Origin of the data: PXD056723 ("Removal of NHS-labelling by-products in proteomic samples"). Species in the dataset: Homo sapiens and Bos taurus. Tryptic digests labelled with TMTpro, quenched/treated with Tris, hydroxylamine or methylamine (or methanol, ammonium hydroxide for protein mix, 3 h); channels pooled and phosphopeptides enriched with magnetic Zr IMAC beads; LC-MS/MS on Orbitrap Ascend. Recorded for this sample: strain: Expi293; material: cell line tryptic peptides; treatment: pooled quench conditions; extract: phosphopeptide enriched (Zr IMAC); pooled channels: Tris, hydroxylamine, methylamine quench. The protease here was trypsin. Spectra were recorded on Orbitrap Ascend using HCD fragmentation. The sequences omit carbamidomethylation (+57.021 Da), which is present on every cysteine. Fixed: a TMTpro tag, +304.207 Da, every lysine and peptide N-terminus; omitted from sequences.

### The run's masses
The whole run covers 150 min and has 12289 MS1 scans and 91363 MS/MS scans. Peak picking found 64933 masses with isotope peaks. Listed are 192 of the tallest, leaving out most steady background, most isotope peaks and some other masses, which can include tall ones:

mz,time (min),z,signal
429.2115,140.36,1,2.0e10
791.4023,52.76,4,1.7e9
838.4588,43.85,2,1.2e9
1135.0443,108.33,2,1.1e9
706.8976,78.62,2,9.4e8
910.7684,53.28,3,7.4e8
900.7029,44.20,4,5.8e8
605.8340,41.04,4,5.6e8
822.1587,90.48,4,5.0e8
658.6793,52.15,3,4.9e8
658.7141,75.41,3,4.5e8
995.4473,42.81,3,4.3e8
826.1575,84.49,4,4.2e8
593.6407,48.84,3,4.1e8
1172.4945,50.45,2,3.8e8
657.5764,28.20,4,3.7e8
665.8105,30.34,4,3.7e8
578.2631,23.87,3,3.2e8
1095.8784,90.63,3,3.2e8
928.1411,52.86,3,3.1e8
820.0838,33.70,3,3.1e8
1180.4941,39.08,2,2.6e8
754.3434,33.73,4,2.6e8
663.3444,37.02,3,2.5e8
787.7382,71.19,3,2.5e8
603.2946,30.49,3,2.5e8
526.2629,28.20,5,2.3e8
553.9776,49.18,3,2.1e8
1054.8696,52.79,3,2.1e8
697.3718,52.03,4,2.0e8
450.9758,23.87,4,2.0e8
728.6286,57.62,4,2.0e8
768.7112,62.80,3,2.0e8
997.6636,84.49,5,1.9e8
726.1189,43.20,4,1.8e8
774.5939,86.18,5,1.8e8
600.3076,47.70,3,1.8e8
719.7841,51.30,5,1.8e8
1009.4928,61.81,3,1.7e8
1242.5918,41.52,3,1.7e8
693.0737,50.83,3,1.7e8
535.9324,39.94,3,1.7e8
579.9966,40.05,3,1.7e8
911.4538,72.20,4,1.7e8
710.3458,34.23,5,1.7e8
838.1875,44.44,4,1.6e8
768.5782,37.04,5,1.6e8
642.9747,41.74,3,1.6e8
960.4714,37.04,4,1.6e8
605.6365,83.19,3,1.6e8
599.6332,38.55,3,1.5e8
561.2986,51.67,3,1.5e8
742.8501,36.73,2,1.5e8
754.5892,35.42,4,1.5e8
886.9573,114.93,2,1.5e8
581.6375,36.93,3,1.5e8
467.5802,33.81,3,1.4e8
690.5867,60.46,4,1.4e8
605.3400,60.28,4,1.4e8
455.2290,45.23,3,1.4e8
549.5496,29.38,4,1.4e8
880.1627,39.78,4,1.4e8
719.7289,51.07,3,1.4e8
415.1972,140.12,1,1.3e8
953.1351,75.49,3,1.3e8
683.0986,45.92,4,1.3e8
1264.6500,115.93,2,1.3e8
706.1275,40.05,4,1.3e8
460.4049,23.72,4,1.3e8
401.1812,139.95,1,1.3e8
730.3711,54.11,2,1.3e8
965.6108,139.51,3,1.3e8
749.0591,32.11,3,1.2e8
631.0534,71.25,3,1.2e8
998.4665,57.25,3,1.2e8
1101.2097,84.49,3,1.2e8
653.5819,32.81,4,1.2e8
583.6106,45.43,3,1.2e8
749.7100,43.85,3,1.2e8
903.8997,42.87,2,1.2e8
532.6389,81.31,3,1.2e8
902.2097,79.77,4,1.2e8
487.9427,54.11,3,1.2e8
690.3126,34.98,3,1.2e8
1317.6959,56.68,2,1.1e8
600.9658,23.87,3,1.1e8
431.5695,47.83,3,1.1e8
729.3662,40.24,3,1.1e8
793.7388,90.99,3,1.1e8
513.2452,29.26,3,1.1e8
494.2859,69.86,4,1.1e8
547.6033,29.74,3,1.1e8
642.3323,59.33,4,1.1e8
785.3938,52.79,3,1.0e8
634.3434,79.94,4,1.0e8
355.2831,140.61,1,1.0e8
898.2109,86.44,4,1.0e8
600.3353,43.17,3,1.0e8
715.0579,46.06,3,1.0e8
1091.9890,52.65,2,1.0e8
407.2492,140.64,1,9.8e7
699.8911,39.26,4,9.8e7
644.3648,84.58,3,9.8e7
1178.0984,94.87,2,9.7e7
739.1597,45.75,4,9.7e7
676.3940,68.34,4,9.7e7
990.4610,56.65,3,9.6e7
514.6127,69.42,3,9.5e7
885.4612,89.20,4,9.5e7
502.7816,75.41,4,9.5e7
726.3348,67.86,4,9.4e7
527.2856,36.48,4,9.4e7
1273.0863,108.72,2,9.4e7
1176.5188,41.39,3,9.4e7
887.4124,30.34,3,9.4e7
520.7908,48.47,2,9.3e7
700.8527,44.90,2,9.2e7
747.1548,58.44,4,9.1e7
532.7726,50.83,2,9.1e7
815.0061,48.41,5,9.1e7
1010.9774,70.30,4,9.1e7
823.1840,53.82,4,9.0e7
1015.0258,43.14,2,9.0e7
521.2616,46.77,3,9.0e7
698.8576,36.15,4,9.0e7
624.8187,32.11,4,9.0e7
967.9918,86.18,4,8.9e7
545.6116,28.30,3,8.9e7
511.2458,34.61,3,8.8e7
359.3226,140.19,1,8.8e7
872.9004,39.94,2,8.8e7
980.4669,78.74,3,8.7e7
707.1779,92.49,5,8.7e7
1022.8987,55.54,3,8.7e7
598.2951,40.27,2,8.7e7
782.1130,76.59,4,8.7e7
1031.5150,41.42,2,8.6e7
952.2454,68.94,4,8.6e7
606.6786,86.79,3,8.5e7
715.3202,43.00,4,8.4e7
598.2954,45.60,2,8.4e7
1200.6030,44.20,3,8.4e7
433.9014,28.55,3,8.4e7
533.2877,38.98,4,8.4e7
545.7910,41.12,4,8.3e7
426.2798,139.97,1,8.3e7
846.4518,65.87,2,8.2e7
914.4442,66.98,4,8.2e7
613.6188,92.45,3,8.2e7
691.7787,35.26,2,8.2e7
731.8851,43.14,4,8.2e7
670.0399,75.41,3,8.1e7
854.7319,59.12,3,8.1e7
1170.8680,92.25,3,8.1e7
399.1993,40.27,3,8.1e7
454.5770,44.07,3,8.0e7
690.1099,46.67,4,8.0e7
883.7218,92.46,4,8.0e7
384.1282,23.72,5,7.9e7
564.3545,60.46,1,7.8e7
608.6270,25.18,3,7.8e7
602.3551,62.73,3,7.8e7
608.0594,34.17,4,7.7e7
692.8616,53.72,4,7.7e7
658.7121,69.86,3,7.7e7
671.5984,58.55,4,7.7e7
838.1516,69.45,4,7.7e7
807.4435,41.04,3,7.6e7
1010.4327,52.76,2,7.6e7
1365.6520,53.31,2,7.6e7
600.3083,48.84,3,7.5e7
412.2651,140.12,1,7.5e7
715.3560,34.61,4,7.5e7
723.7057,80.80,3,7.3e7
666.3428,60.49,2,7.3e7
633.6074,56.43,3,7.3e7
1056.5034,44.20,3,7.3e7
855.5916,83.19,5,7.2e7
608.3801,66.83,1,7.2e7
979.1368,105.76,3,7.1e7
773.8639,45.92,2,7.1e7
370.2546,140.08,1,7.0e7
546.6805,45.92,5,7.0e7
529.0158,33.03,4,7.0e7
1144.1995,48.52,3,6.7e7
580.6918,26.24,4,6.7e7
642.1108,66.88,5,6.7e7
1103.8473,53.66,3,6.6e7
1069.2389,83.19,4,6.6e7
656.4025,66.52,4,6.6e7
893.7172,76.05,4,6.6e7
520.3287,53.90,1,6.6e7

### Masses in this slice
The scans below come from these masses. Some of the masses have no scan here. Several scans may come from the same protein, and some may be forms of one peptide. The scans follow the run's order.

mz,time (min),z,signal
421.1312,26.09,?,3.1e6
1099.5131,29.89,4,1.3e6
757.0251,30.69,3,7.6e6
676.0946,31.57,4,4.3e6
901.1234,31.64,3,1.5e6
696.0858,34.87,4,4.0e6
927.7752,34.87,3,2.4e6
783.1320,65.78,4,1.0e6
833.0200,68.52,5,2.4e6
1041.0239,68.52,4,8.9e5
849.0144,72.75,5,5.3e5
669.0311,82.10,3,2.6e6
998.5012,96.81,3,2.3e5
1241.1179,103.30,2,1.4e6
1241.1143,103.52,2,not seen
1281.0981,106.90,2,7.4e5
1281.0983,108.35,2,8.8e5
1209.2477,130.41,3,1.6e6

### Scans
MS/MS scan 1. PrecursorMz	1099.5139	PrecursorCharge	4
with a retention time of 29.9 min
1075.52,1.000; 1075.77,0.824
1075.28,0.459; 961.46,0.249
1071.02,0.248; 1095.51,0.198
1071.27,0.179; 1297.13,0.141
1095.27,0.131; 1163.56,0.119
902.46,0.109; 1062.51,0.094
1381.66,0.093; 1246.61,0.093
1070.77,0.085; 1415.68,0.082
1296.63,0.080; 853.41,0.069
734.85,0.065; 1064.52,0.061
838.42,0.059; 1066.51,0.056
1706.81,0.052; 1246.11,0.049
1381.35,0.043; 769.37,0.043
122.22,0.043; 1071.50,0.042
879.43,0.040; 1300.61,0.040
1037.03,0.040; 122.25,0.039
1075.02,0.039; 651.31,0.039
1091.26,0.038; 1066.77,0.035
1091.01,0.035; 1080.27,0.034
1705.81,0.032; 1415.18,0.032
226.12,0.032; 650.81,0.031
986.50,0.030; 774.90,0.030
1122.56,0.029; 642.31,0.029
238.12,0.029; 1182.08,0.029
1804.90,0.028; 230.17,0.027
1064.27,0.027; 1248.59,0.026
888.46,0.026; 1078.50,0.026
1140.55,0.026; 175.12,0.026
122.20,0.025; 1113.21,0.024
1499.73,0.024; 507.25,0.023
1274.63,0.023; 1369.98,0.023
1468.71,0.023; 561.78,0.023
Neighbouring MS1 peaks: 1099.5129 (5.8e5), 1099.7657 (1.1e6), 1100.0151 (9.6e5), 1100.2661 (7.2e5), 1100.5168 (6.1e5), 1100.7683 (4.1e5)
Peak assignments: 175.12 [y1 +R]; 507.25 [y5]; 961.46 [y9]; 1062.51 [y10 +T]; 1163.56 [y11 +T]; 1300.61 [y12 +H]; 650.81 [y12²⁺]; 1468.71 [y14 +PA]; 734.85 [y14²⁺]; 879.43 [b5]; 1122.56 [b7 +SR]; 561.78 [b7²⁺]; 838.42 [b12²⁺]; 902.46 [b13²⁺ +Q]; 986.50 [b15²⁺ +PA]; 1037.03 [b16²⁺ +T]; 1246.11 [b20²⁺]; 1296.63 [b21²⁺ +T]; 769.37 [y15-H3PO4²⁺]; 1705.81 [y17-H3PO4]; 853.41 [y17-H3PO4²⁺]; 1415.18 [b24-H3PO4²⁺]; 1075.02 [p-H3PO4⁴⁺]; 651.31 [y12²⁺+i]; 1246.61 [b20²⁺+i]; 1297.13 [b21²⁺+i]; 1415.68 [b24-H3PO4²⁺+i]; 1706.81 [y17-H3PO4+i]
Peptide candidates: {"TQSEESRPQSLQQPATSTTETPAS[Phospho]PAHTTPQTQSTSGR": "probable, 90%"}
Source protein: Cyclic AMP-dependent transcription factor ATF-2 (ATF2, P15336)

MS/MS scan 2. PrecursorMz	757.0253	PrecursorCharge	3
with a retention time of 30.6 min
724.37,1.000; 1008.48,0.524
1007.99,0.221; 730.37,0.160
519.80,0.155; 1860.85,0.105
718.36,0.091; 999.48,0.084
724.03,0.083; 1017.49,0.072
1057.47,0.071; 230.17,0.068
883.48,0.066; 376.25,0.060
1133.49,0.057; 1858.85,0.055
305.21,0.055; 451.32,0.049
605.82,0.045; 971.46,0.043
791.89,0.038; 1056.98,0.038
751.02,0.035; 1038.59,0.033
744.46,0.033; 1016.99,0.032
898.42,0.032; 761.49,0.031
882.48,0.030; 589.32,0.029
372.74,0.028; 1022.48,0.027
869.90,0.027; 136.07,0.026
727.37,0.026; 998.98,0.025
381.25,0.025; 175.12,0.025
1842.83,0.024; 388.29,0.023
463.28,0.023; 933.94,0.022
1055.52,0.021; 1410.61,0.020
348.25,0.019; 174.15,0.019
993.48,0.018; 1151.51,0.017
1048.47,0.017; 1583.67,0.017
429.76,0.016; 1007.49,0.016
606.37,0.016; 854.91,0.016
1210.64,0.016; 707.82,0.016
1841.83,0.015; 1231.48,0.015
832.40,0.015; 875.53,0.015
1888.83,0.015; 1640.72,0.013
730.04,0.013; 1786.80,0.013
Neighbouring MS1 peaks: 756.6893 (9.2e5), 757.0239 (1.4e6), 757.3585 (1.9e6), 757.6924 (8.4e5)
Peak assignments: 451.32 [y1 +K]; 761.49 [y4 +PGR]; 381.25 [y4²⁺]; 875.53 [y5 +N]; 1038.59 [y6 +Y]; 519.80 [y6²⁺]; 1210.64 [y8 +GD]; 605.82 [y8²⁺]; 727.37 [y10²⁺ +NE]; 791.89 [y11²⁺ +E]; 376.25 [b1 +A]; 463.28 [b2 +S]; 1231.48 [b9]; 744.46 [y4-NH3]; 372.74 [y4-NH3²⁺]; 429.76 [y5-NH3²⁺]; 854.91 [y13-H3PO4²⁺]; 898.42 [y14-H3PO4²⁺]; 589.32 [b4-H3PO4]; 718.36 [b5-H3PO4]; 832.40 [b6-H3PO4]; 1133.49 [b9-H3PO4]; 1410.61 [b11-H3PO4]; 348.25 [a1]; 724.37 [p-H3PO4³⁺]; 751.02 [p-H2O³⁺]; 136.07 [imm. Y]; 305.21 [cleaved tag]
Peptide candidates: {"ASGS[Phospho]ENEGDYNPGRK": "secure, 98%"}
Source protein: DNA topoisomerase 2-beta (TOP2B, Q02880)

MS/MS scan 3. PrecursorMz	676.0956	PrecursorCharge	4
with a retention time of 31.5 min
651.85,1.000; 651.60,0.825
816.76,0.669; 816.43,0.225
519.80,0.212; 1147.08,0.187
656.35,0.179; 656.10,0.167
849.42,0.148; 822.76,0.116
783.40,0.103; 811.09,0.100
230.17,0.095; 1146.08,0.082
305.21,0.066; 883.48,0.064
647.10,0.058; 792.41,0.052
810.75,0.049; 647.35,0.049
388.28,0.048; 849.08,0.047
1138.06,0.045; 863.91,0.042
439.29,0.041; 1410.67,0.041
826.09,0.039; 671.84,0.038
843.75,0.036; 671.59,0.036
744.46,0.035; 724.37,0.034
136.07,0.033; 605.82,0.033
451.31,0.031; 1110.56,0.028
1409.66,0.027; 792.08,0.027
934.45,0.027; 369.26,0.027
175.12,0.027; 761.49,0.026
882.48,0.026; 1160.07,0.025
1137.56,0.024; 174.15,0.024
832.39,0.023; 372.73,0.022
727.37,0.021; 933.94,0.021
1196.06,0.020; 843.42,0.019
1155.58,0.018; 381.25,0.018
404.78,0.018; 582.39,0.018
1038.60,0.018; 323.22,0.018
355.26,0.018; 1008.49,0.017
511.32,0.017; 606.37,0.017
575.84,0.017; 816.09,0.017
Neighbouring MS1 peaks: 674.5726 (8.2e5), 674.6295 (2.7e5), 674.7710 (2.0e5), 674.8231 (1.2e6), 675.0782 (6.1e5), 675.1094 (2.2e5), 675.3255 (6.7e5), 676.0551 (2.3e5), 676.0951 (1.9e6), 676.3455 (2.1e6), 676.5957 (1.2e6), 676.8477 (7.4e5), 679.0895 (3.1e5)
Against scan 2, the neutral mass is about 432.30 Da heavier. Recurring here: that scan's y1, y4, y4²⁺, y6, y6²⁺, y8²⁺ and y10²⁺.
Peak assignments: 451.31 [y1 +K]; 761.49 [y4 +PGR]; 381.25 [y4²⁺]; 1038.60 [y6 +YN]; 519.80 [y6²⁺]; 605.82 [y8²⁺ +GD]; 727.37 [y10²⁺ +NE]; 863.91 [y13²⁺ +GSE]; 369.26 [b1²⁺ +K]; 404.78 [b2²⁺ +A]; 832.39 [b10²⁺]; 744.46 [y4-NH3]; 372.73 [y4-NH3²⁺]; 933.94 [y15-H3PO4²⁺]; 439.29 [b3-H3PO4²⁺]; 511.32 [b5-H3PO4²⁺]; 575.84 [b6-H3PO4²⁺]; 783.40 [b10-H3PO4²⁺]; 651.60 [p-H3PO4⁴⁺]; 671.59 [p-H2O⁴⁺]; 671.84 [p-NH3⁴⁺]; 136.07 [imm. Y]; 305.21 [cleaved tag]; 651.85 [p-H3PO4⁴⁺+i]; 934.45 [y15-H3PO4²⁺+i]
Peptide candidates: {"KAS[Phospho]GSENEGDYNPGRK": "secure, 98%"}
Source protein: DNA topoisomerase 2-beta (TOP2B, Q02880)

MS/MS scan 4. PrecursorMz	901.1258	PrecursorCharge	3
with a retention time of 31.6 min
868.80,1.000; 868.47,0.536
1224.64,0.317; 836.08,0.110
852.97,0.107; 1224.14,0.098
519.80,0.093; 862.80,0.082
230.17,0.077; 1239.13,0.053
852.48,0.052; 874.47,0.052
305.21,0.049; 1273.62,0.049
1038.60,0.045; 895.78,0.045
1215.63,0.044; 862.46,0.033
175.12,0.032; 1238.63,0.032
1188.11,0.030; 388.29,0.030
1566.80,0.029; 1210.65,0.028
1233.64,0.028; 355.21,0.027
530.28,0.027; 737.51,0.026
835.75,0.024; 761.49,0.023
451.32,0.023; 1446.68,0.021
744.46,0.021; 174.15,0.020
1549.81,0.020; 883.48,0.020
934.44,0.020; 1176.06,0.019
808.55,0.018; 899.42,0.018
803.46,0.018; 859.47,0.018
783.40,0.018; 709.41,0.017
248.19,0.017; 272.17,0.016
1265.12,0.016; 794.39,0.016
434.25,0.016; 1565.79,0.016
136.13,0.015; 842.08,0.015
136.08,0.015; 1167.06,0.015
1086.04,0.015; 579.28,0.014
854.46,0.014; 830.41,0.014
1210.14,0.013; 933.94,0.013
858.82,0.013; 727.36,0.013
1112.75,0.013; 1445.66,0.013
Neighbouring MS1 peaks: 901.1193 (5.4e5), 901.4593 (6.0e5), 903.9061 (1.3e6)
Same neutral mass as scan 3, at another charge and at about the same time. The peaks in common include that scan's y1, y4, y6, y6²⁺ and y10²⁺.
Peak assignments: 451.32 [y1 +K]; 761.49 [y4 +PGR]; 1038.60 [y6 +YN]; 519.80 [y6²⁺]; 1210.65 [y8 +GD]; 727.36 [y10²⁺ +NE]; 737.51 [b1 +K]; 808.55 [b2 +A]; 744.46 [y4-NH3]; 933.94 [y15-H3PO4²⁺]; 1565.79 [b10-H3PO4]; 783.40 [b10-H3PO4²⁺]; 868.47 [p-H3PO4³⁺]; 136.08 [imm. Y]; 305.21 [cleaved tag]; 868.80 [p-H3PO4³⁺+i]; 934.44 [y15-H3PO4²⁺+i]; 1566.80 [b10-H3PO4+i]
Peptide candidates: {"KAS[Phospho]GSENEGDYNPGRK": "uncertain, 60%", "KASGS[Phospho]ENEGDYNPGRK": "outside chance, 30%"}
Source protein: DNA topoisomerase 2-beta (TOP2B, Q02880)

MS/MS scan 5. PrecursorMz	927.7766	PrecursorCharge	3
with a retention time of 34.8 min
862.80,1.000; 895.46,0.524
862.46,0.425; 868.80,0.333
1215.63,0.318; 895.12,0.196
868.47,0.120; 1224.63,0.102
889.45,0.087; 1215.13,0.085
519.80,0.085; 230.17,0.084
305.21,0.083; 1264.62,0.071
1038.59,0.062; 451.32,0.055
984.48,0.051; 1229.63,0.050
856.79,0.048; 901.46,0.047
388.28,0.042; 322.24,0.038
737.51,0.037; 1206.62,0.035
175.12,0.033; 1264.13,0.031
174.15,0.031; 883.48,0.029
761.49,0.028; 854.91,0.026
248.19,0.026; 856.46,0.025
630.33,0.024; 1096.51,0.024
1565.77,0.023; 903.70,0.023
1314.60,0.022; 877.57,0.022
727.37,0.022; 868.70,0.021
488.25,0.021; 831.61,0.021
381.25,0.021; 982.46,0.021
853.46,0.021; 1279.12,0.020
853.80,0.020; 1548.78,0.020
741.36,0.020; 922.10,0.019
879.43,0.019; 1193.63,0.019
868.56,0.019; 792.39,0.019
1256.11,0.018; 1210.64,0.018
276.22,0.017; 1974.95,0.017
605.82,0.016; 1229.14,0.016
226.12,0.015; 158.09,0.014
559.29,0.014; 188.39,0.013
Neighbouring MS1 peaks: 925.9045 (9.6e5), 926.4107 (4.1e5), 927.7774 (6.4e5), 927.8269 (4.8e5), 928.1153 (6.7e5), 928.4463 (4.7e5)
Compared with scan 3, the neutral mass is about 79.95 Da heavier. Shared peaks include scan 3's y1, y4, y4²⁺, y6, y6²⁺, y8²⁺ and y10²⁺.
Peak assignments: 451.32 [y1 +K]; 761.49 [y4 +PGR]; 381.25 [y4²⁺]; 1038.59 [y6 +YN]; 519.80 [y6²⁺]; 1210.64 [y8 +GD]; 605.82 [y8²⁺]; 727.37 [y10²⁺ +NE]; 737.51 [b1 +K]; 854.91 [y13-H3PO4²⁺]; 877.57 [b3-H3PO4]; 895.12 [p-H3PO4³⁺]; 922.10 [p-NH3³⁺]; 305.21 [cleaved tag]; 895.46 [p-H3PO4³⁺+i]
Peptide candidates: {"KAS[Phospho]GS[Phospho]ENEGDYNPGRK": "probable, 90%"}
Source protein: DNA topoisomerase 2-beta (TOP2B, Q02880)

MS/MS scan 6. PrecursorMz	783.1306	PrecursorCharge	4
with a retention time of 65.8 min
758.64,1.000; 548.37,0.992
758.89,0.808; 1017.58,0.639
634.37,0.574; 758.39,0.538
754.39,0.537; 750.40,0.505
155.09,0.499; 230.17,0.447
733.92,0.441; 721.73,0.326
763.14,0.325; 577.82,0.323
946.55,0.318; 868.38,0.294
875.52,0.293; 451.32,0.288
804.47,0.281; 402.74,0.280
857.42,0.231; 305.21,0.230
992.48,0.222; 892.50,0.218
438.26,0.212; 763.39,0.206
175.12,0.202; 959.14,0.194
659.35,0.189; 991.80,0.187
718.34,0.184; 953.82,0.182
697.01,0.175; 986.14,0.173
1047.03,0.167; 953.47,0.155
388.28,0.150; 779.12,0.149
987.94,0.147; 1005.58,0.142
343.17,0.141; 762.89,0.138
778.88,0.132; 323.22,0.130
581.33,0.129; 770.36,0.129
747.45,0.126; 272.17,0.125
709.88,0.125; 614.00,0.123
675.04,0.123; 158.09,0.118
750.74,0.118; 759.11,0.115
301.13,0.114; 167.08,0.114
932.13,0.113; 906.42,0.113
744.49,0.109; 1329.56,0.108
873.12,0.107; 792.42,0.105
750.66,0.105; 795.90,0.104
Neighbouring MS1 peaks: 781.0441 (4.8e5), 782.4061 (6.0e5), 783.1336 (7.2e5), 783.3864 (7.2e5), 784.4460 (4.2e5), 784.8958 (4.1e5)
Peak assignments: 770.36 [y11²⁺]; 634.37 [b3 +TID]; 747.45 [b4 +L]; 804.47 [b5 +G]; 875.52 [b6 +A]; 946.55 [b7 +A]; 1017.58 [b8 +A]; 577.82 [b9²⁺ +H]; 659.35 [b10²⁺ +Y]; 709.88 [b11²⁺ +T]; 795.90 [b13²⁺ +GD]; 675.04 [b14³⁺ +K]; 758.64 [p-H3PO4⁴⁺]; 778.88 [p-NH3⁴⁺]; 305.21 [cleaved tag]; 758.89 [p-H3PO4⁴⁺+i]; 779.12 [p-NH3⁴⁺+i]
Peptide candidates: {"TIDLGAAAHYTGDKASPDQNAST[Phospho]H": "outside chance, 35%", "TIDLGAAAHYTGDKASPDQNAS[Phospho]TH": "outside chance, 30%", "TIDLGAAAHYTGDKAS[Phospho]PDQNASTH": "outside chance, 25%"}
Source protein: Clathrin interactor 1 (CLINT1, Q14677)

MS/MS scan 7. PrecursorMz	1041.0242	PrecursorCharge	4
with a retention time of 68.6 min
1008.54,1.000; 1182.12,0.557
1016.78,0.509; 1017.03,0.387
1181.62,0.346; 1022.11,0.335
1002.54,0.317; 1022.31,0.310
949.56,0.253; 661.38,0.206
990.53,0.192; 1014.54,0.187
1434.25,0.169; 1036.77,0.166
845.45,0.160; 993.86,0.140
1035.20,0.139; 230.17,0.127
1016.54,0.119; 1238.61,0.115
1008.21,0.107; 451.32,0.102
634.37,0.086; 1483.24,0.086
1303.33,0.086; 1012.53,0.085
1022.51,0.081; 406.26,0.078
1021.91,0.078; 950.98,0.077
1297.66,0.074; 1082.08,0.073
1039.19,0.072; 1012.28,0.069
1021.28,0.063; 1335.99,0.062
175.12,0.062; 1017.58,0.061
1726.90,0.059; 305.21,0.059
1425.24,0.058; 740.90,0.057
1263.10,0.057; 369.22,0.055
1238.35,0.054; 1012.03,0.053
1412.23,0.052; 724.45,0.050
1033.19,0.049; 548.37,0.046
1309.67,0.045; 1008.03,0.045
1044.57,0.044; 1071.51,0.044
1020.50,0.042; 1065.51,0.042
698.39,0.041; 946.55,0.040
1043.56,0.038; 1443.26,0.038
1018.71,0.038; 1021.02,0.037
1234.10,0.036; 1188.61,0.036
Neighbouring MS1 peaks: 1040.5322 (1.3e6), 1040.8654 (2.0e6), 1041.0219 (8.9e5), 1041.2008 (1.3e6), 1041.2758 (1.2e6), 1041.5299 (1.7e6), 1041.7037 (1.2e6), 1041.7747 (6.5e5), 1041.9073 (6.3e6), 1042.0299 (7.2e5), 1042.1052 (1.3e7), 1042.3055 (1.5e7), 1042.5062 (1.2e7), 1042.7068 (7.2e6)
Peak assignments: 451.32 [y1 +K]; 724.45 [y4 +SSV]; 949.56 [y6 +PQ]; 950.98 [y15²⁺]; 406.26 [b1 +T]; 634.37 [b3 +ID]; 946.55 [b7]; 1017.58 [b8 +A]; 1071.51 [b25³⁺]; 1082.08 [b16-H3PO4²⁺]; 1016.54 [p-H3PO4⁴⁺]; 1036.77 [p-NH3⁴⁺]; 305.21 [cleaved tag]; 1016.78 [p-H3PO4⁴⁺+i]; 1017.03 [p-H3PO4⁴⁺+2i]
Peptide candidates: {"TIDLGAAAHYTGDKAS[Phospho]PDQNASTHTPQSSVK": "favoured, 75%", "TIDLGAAAHY[Phospho]TGDKASPDQNASTHTPQSSVK": "outside chance, 5%", "TIDLGAAAHYT[Phospho]GDKASPDQNASTHTPQSSVK": "outside chance, 5%"}
Source protein: Clathrin interactor 1 (CLINT1, Q14677)

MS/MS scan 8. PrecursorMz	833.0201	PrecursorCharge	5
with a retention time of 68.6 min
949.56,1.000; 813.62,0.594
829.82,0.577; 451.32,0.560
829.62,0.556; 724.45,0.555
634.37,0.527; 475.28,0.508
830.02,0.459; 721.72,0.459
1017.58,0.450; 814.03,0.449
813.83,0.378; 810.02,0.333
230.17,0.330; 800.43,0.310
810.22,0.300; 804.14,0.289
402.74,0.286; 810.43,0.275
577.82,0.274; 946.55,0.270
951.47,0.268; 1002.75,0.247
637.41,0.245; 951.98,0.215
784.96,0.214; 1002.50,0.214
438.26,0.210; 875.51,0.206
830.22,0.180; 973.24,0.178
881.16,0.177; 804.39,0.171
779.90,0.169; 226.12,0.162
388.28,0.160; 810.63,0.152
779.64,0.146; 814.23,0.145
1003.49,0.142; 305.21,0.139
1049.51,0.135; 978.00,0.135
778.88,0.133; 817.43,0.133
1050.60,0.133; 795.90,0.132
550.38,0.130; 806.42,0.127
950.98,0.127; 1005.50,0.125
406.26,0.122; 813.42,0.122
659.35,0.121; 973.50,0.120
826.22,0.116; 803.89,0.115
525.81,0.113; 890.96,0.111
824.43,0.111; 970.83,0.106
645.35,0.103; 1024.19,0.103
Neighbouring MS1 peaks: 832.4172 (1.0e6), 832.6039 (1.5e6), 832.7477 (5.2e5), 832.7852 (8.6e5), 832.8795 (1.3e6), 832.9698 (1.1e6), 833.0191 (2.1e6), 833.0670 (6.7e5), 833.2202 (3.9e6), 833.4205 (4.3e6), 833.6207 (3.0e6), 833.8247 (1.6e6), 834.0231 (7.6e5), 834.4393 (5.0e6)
Peak assignments: 451.32 [y1 +K]; 550.38 [y2 +V]; 637.41 [y3 +S]; 724.45 [y4 +S]; 949.56 [y6 +PQ]; 475.28 [y6²⁺]; 1050.60 [y7 +T]; 525.81 [y7²⁺]; 950.98 [y15²⁺]; 406.26 [b1 +T]; 634.37 [b3 +ID]; 875.51 [b6 +LGA]; 946.55 [b7 +A]; 1017.58 [b8 +A]; 577.82 [b9²⁺ +H]; 659.35 [b10²⁺ +Y]; 795.90 [b13²⁺ +TGD]; 813.42 [p-H3PO4⁵⁺]; 829.62 [p-NH3⁵⁺]; 305.21 [cleaved tag]; 829.82 [p-NH3⁵⁺+i]; 830.02 [p-NH3⁵⁺+2i]; 830.22 [p-NH3⁵⁺+3i]
Peptide candidates: {"TIDLGAAAHYTGDKAS[Phospho]PDQNASTHTPQSSVK": "probable, 90%"}
Source protein: Clathrin interactor 1 (CLINT1, Q14677)

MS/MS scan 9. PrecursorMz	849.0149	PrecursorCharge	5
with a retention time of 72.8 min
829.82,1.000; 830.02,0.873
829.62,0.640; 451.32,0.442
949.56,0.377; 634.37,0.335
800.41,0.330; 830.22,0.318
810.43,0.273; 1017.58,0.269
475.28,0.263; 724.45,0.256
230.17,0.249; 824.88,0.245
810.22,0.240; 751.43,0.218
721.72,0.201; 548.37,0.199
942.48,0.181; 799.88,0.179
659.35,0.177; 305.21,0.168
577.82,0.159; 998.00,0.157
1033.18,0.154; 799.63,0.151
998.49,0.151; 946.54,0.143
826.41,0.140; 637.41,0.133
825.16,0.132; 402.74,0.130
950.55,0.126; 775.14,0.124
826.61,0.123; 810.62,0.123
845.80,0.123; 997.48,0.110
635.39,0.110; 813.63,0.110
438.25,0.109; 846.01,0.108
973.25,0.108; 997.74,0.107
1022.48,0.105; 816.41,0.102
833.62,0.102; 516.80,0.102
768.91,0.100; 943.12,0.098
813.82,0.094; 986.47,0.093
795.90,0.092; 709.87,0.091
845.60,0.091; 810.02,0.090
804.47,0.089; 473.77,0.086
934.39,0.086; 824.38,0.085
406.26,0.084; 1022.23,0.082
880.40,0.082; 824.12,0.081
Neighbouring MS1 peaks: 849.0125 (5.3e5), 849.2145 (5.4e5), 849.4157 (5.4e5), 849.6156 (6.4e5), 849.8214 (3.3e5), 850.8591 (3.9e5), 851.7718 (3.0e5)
Peak assignments: 451.32 [y1 +K]; 637.41 [y3 +SV]; 724.45 [y4 +S]; 949.56 [y6 +PQ]; 475.28 [y6²⁺]; 406.26 [b1 +T]; 634.37 [b3 +ID]; 804.47 [b5 +LG]; 946.54 [b7 +AA]; 1017.58 [b8 +A]; 577.82 [b9²⁺ +H]; 659.35 [b10²⁺ +Y]; 709.87 [b11²⁺ +T]; 795.90 [b13²⁺ +GD]; 516.80 [y7-H3PO4²⁺]; 845.60 [p-NH3⁵⁺]; 305.21 [cleaved tag]; 845.80 [p-NH3⁵⁺+i]
Peptide candidates: {"TIDLGAAAHYTGDKAS[Phospho]PDQNASTHT[Phospho]PQSSVK": "uncertain, 45%", "TIDLGAAAHYTGDKASPDQNAS[Phospho]THT[Phospho]PQSSVK": "outside chance, 15%", "TIDLGAAAHYTGDKAS[Phospho]PDQNAS[Phospho]THTPQSSVK": "outside chance, 10%", "TIDLGAAAHYTGDKASPDQNAST[Phospho]HT[Phospho]PQSSVK": "outside chance, 5%"}
Source protein: Clathrin interactor 1 (CLINT1, Q14677), if the peptide is right

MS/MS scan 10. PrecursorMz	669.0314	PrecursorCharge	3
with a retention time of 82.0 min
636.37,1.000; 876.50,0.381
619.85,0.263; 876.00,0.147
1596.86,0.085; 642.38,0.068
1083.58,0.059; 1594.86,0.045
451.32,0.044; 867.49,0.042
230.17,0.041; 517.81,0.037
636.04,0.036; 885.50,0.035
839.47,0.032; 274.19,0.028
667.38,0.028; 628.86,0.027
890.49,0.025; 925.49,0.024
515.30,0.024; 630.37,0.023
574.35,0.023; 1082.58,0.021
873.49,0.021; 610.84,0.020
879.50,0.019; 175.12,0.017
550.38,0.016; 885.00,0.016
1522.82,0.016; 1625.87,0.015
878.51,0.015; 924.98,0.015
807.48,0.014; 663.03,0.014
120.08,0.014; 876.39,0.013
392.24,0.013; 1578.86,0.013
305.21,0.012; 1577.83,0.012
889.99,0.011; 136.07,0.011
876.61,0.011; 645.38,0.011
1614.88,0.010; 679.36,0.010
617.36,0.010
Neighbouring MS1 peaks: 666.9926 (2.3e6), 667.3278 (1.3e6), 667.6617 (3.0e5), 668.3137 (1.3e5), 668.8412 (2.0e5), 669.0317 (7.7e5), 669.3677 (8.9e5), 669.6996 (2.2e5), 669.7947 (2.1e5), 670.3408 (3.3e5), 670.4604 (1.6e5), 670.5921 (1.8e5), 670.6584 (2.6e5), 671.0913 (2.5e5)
Peak assignments: 451.32 [y1 +K]; 550.38 [y2 +V]; 807.48 [y5 +GAE]; 878.51 [y6 +A]; 517.81 [y7²⁺ +R]; 667.38 [y10²⁺ +AID]; 392.24 [b1 +S]; 574.35 [b3-H3PO4]; 645.38 [b4-H3PO4]; 873.49 [b6-H3PO4]; 515.30 [b7-H3PO4²⁺]; 679.36 [b11-H3PO4²⁺]; 636.37 [p-H3PO4³⁺]; 663.03 [p-H2O³⁺]; 305.21 [cleaved tag]
Peptide candidates: {"SLS[Phospho]AIDRAGAEVK": "probable, 95%"}
Source protein: Apoptosis-inducing factor 1, mitochondrial (AIFM1, O95831)

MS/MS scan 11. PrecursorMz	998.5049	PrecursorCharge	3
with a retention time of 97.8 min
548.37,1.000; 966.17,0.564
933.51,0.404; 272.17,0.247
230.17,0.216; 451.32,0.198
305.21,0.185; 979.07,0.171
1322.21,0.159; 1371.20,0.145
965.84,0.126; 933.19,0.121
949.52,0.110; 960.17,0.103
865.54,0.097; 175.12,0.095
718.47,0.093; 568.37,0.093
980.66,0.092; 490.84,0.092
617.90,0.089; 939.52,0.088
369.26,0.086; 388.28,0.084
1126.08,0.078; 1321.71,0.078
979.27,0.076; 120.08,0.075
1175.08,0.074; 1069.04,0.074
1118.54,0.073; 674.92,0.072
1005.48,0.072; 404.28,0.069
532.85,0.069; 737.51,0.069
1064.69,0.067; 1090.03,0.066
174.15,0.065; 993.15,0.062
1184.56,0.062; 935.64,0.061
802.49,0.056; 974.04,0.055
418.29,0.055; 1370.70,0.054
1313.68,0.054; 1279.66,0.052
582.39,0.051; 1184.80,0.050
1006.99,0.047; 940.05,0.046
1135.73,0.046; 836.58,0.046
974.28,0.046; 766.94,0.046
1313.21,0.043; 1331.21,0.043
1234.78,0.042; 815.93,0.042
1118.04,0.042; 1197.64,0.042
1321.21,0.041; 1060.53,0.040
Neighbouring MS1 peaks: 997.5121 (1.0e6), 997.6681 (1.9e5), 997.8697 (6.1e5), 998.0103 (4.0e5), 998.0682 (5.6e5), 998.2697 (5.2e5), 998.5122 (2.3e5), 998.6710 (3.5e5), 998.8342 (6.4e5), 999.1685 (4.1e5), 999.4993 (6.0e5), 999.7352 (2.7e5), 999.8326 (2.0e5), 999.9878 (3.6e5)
Peak assignments: 451.32 [y1 +K]; 548.37 [y2 +P]; 718.47 [y4 +GI]; 865.54 [y5 +F]; 737.51 [b1 +K]; 369.26 [b1²⁺]; 836.58 [b2 +V]; 935.64 [b3 +V]; 1064.69 [b4 +E]; 532.85 [b4²⁺]; 1135.73 [b5 +A]; 568.37 [b5²⁺]; 1234.78 [b6 +V]; 617.90 [b6²⁺]; 674.92 [b7²⁺ +N]; 815.93 [b9²⁺ +S[Phospho]D]; 766.94 [b9-H3PO4²⁺]; 1118.04 [b15-H3PO4²⁺]; 965.84 [p-H3PO4³⁺]; 120.08 [imm. F]; 305.21 [cleaved tag]; 1118.54 [b15-H3PO4²⁺+i]
Peptide candidates: {"KVVEAVNS[Phospho]DS[Phospho]DSEFGIPK": "uncertain, 50%", "KVVEAVNS[Phospho]DSDS[Phospho]EFGIPK": "uncertain, 45%"}
Source protein: DNA topoisomerase 2-beta (TOP2B, Q02880)

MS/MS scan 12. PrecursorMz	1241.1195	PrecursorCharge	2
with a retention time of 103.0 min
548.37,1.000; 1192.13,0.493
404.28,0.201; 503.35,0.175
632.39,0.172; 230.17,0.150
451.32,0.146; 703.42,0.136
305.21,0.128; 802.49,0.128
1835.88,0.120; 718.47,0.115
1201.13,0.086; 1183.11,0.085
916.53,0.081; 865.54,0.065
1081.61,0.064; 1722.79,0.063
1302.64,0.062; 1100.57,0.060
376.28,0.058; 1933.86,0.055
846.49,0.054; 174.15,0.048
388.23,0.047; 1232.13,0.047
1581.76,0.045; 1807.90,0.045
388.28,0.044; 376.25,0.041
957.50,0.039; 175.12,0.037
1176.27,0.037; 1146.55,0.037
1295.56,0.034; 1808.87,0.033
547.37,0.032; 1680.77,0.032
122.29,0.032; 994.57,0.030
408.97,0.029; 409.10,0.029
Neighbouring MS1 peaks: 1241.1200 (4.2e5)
Peak assignments: 451.32 [y1 +K]; 548.37 [y2 +P]; 718.47 [y4 +GI]; 865.54 [y5 +F]; 994.57 [y6 +E]; 1081.61 [y7 +S]; 404.28 [b1 +V]; 503.35 [b2 +V]; 632.39 [b3 +E]; 703.42 [b4 +A]; 802.49 [b5 +V]; 916.53 [b6 +N]; 1933.86 [b15]; 1581.76 [y12-H3PO4]; 1100.57 [b8-H3PO4]; 1302.64 [b10-H3PO4]; 1722.79 [b14-H3PO4]; 1835.88 [b15-H3PO4]; 376.28 [a1]; 1192.13 [p-H3PO4²⁺]; 305.21 [cleaved tag]
Peptide candidates: {"VVEAVNS[Phospho]DSDSEFGIPK": "favoured, 75%", "VVEAVNSDS[Phospho]DSEFGIPK": "outside chance, 20%"}
Source protein: DNA topoisomerase 2-beta (TOP2B, Q02880)

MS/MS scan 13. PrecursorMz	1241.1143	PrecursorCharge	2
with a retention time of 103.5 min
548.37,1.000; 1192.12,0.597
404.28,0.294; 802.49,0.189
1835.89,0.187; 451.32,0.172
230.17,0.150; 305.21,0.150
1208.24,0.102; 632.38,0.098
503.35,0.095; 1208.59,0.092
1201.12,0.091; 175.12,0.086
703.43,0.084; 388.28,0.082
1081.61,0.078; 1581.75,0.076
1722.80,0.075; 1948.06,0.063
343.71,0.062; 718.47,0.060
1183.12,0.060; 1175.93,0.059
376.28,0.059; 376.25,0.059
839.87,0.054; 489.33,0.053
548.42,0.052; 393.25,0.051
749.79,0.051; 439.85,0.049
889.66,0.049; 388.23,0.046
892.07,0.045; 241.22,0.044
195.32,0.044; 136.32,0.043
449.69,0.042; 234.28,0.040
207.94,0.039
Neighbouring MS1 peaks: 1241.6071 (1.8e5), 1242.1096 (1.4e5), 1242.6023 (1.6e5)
Peak assignments: 451.32 [y1 +K]; 548.37 [y2 +P]; 718.47 [y4 +GI]; 1081.61 [y7 +SEF]; 404.28 [b1 +V]; 503.35 [b2 +V]; 632.38 [b3 +E]; 703.43 [b4 +A]; 802.49 [b5 +V]; 1581.75 [y12-H3PO4]; 1722.80 [b14-H3PO4]; 1835.89 [b15-H3PO4]; 376.28 [a1]; 1192.12 [p-H3PO4²⁺]; 305.21 [cleaved tag]
Peptide candidates: {"VVEAVNS[Phospho]DSDSEFGIPK": "uncertain, 60%", "VVEAVNSDS[Phospho]DSEFGIPK": "outside chance, 35%"}
Source protein: DNA topoisomerase 2-beta (TOP2B, Q02880)

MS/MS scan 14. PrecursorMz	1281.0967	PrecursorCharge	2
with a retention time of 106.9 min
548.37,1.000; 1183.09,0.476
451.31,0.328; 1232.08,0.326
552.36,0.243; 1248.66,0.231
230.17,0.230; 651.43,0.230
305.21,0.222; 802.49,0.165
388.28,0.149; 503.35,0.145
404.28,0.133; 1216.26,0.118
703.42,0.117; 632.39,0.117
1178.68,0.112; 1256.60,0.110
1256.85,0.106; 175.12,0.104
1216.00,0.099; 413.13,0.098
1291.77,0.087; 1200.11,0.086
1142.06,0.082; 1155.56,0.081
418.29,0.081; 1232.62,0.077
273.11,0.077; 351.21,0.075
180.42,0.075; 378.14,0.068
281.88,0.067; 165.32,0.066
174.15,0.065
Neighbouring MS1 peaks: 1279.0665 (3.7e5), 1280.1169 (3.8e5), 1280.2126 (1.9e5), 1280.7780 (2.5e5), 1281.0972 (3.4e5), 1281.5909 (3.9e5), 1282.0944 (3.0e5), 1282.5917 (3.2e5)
Peak assignments: 451.31 [y1 +K]; 548.37 [y2 +P]; 404.28 [b1 +V]; 503.35 [b2 +V]; 632.39 [b3 +E]; 703.42 [b4 +A]; 802.49 [b5 +V]; 305.21 [cleaved tag]
Peptide candidates: {"VVEAVNS[Phospho]DSDS[Phospho]EFGIPK": "outside chance, 35%", "VVEAVNS[Phospho]DS[Phospho]DSEFGIPK": "outside chance, 30%", "VVEAVNSDS[Phospho]DS[Phospho]EFGIPK": "outside chance, 25%"}
Source protein: DNA topoisomerase 2-beta (TOP2B, Q02880)

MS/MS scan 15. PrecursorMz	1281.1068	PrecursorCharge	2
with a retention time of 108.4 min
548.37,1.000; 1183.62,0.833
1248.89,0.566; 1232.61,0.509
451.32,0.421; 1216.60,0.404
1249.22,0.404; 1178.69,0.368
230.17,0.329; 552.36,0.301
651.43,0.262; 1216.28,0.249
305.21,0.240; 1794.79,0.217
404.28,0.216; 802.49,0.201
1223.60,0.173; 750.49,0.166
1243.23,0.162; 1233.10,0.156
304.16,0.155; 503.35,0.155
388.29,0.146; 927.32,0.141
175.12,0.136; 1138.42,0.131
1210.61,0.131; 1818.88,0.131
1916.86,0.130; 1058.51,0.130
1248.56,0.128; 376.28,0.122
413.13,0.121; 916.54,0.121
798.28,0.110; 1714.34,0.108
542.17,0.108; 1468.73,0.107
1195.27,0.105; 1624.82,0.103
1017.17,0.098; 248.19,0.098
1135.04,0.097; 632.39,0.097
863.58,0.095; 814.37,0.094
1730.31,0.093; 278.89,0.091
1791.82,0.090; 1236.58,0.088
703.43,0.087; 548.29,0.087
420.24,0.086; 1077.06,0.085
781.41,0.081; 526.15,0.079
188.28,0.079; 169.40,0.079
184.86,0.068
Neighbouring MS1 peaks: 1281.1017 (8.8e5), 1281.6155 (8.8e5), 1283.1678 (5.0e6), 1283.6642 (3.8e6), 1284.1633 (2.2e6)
Peak assignments: 451.32 [y1 +K]; 548.37 [y2 +P]; 404.28 [b1 +V]; 503.35 [b2 +V]; 632.39 [b3 +E]; 703.43 [b4 +A]; 802.49 [b5 +V]; 916.54 [b6 +N]; 376.28 [a1]; 305.21 [cleaved tag]
Peptide candidates: {"VVEAVNS[Phospho]DS[Phospho]DSEFGIPK": "outside chance, 35%", "VVEAVNSDS[Phospho]DS[Phospho]EFGIPK": "outside chance, 35%", "VVEAVNS[Phospho]DSDS[Phospho]EFGIPK": "outside chance, 30%"}
Source protein: DNA topoisomerase 2-beta (TOP2B, Q02880)

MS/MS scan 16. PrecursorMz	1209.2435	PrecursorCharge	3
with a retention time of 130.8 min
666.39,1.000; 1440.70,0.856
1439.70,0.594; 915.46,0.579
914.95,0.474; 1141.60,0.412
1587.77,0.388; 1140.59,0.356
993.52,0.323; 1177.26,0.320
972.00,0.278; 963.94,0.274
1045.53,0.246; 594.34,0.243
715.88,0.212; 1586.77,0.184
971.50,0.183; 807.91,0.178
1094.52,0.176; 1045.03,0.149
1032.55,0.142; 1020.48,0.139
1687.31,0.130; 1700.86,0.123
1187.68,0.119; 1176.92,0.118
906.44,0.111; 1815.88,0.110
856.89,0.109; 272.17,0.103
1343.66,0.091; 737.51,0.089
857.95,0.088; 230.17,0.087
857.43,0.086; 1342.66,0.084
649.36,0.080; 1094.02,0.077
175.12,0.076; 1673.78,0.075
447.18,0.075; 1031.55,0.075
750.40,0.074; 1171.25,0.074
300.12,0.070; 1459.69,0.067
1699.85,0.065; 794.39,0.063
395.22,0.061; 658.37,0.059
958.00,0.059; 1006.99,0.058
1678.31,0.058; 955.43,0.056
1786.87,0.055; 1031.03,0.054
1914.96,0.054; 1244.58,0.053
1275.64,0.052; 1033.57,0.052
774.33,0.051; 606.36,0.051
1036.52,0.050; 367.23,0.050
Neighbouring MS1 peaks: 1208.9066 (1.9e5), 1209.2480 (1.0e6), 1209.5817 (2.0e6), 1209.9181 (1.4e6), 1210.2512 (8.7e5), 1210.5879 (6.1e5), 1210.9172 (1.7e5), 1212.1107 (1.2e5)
Peak assignments: 175.12 [y1 +R]; 272.17 [y2 +P]; 666.39 [y6]; 993.52 [y9 +PTE]; 1140.59 [y10 +F]; 1342.66 [y12 +SD]; 1439.70 [y13 +P]; 1586.77 [y14 +F]; 1699.85 [y15 +I]; 737.51 [b1 +K]; 1187.68 [b5]; 594.34 [b5²⁺]; 658.37 [b6²⁺ +Q]; 715.88 [b7²⁺ +D]; 856.89 [b9²⁺ +S[Phospho]D]; 963.94 [b11²⁺ +VD]; 1020.48 [b12²⁺ +I]; 1094.02 [b13²⁺ +F]; 649.36 [y6-NH3]; 750.40 [b8-H3PO4²⁺]; 807.91 [b9-H3PO4²⁺]; 857.43 [b10-H3PO4²⁺]; 914.95 [b11-H3PO4²⁺]; 955.43 [b11-NH3²⁺]; 971.50 [b12-H3PO4²⁺]; 1045.03 [b13-H3PO4²⁺]; 300.12 [int(PSD)]; 395.22 [int(PPSL)]; 447.18 [int(FPSD)]; 915.46 [b11-H3PO4²⁺+i]; 972.00 [b12-H3PO4²⁺+i]; 1045.53 [b13-H3PO4²⁺+i]; 1094.52 [b13²⁺+i]; 1141.60 [y10+i]; 1343.66 [y12+i]; 1440.70 [y13+i]; 1700.86 [y15+i]
Peptide candidates: {"KTSFDQDS[Phospho]DVDIFPSDFPTEPPSLPR": "secure, 99%"}
Source protein: DNA topoisomerase 2-beta (TOP2B, Q02880)

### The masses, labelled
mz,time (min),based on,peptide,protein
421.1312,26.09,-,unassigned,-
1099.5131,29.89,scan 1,TQSEESRPQSLQQPATSTTETPAS[Phospho]PAHTTPQTQSTSGR,ATF2
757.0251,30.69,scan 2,ASGS[Phospho]ENEGDYNPGRK,TOP2B
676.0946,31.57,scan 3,KAS[Phospho]GSENEGDYNPGRK,TOP2B
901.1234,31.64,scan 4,KAS[Phospho]GSENEGDYNPGRK (site uncertain),TOP2B
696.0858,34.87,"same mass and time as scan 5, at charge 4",KAS[Phospho]GS[Phospho]ENEGDYNPGRK,TOP2B
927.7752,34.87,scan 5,KAS[Phospho]GS[Phospho]ENEGDYNPGRK,TOP2B
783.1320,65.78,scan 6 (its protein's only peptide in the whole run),TIDLGAAAHYTGDKASPDQNAST[Phospho]H (site uncertain),CLINT1 (rests on one peptide)
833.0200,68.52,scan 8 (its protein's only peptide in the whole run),TIDLGAAAHYTGDKAS[Phospho]PDQNASTHTPQSSVK,CLINT1 (rests on one peptide)
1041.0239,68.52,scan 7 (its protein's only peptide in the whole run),TIDLGAAAHYTGDKAS[Phospho]PDQNASTHTPQSSVK (site uncertain),CLINT1 (rests on one peptide)
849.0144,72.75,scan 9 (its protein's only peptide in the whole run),TIDLGAAAHYTGDKAS[Phospho]PDQNASTHT[Phospho]PQSSVK (only a guess),"CLINT1, if the peptide is right (rests on one peptide)"
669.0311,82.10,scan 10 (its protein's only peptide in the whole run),SLS[Phospho]AIDRAGAEVK,AIFM1 (rests on one peptide)
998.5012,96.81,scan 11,KVVEAVNS[Phospho]DS[Phospho]DSEFGIPK (site uncertain),TOP2B
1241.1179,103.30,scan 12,VVEAVNS[Phospho]DSDSEFGIPK (site uncertain),TOP2B
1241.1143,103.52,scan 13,VVEAVNS[Phospho]DSDSEFGIPK (site uncertain),TOP2B
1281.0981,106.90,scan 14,VVEAVNS[Phospho]DSDS[Phospho]EFGIPK (site uncertain),TOP2B
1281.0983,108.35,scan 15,VVEAVNS[Phospho]DS[Phospho]DSEFGIPK (site uncertain),TOP2B
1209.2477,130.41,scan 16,KTSFDQDS[Phospho]DVDIFPSDFPTEPPSLPR,TOP2B

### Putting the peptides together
- Scans 2, 3, 4, 5, 11, 12, 13, 14, 15 and 16: 5 peptides of DNA topoisomerase 2-beta (TOP2B, Q02880). These scans cover residues 1515-1532, 1548-1563 and 1574-1599 of its 1626 residues.
- Scans 6, 7 and 8: 2 peptides of Clathrin interactor 1 (CLINT1, Q14677). These scans cover residues 284-314 of its 625 residues. Scan 9 may belong here too.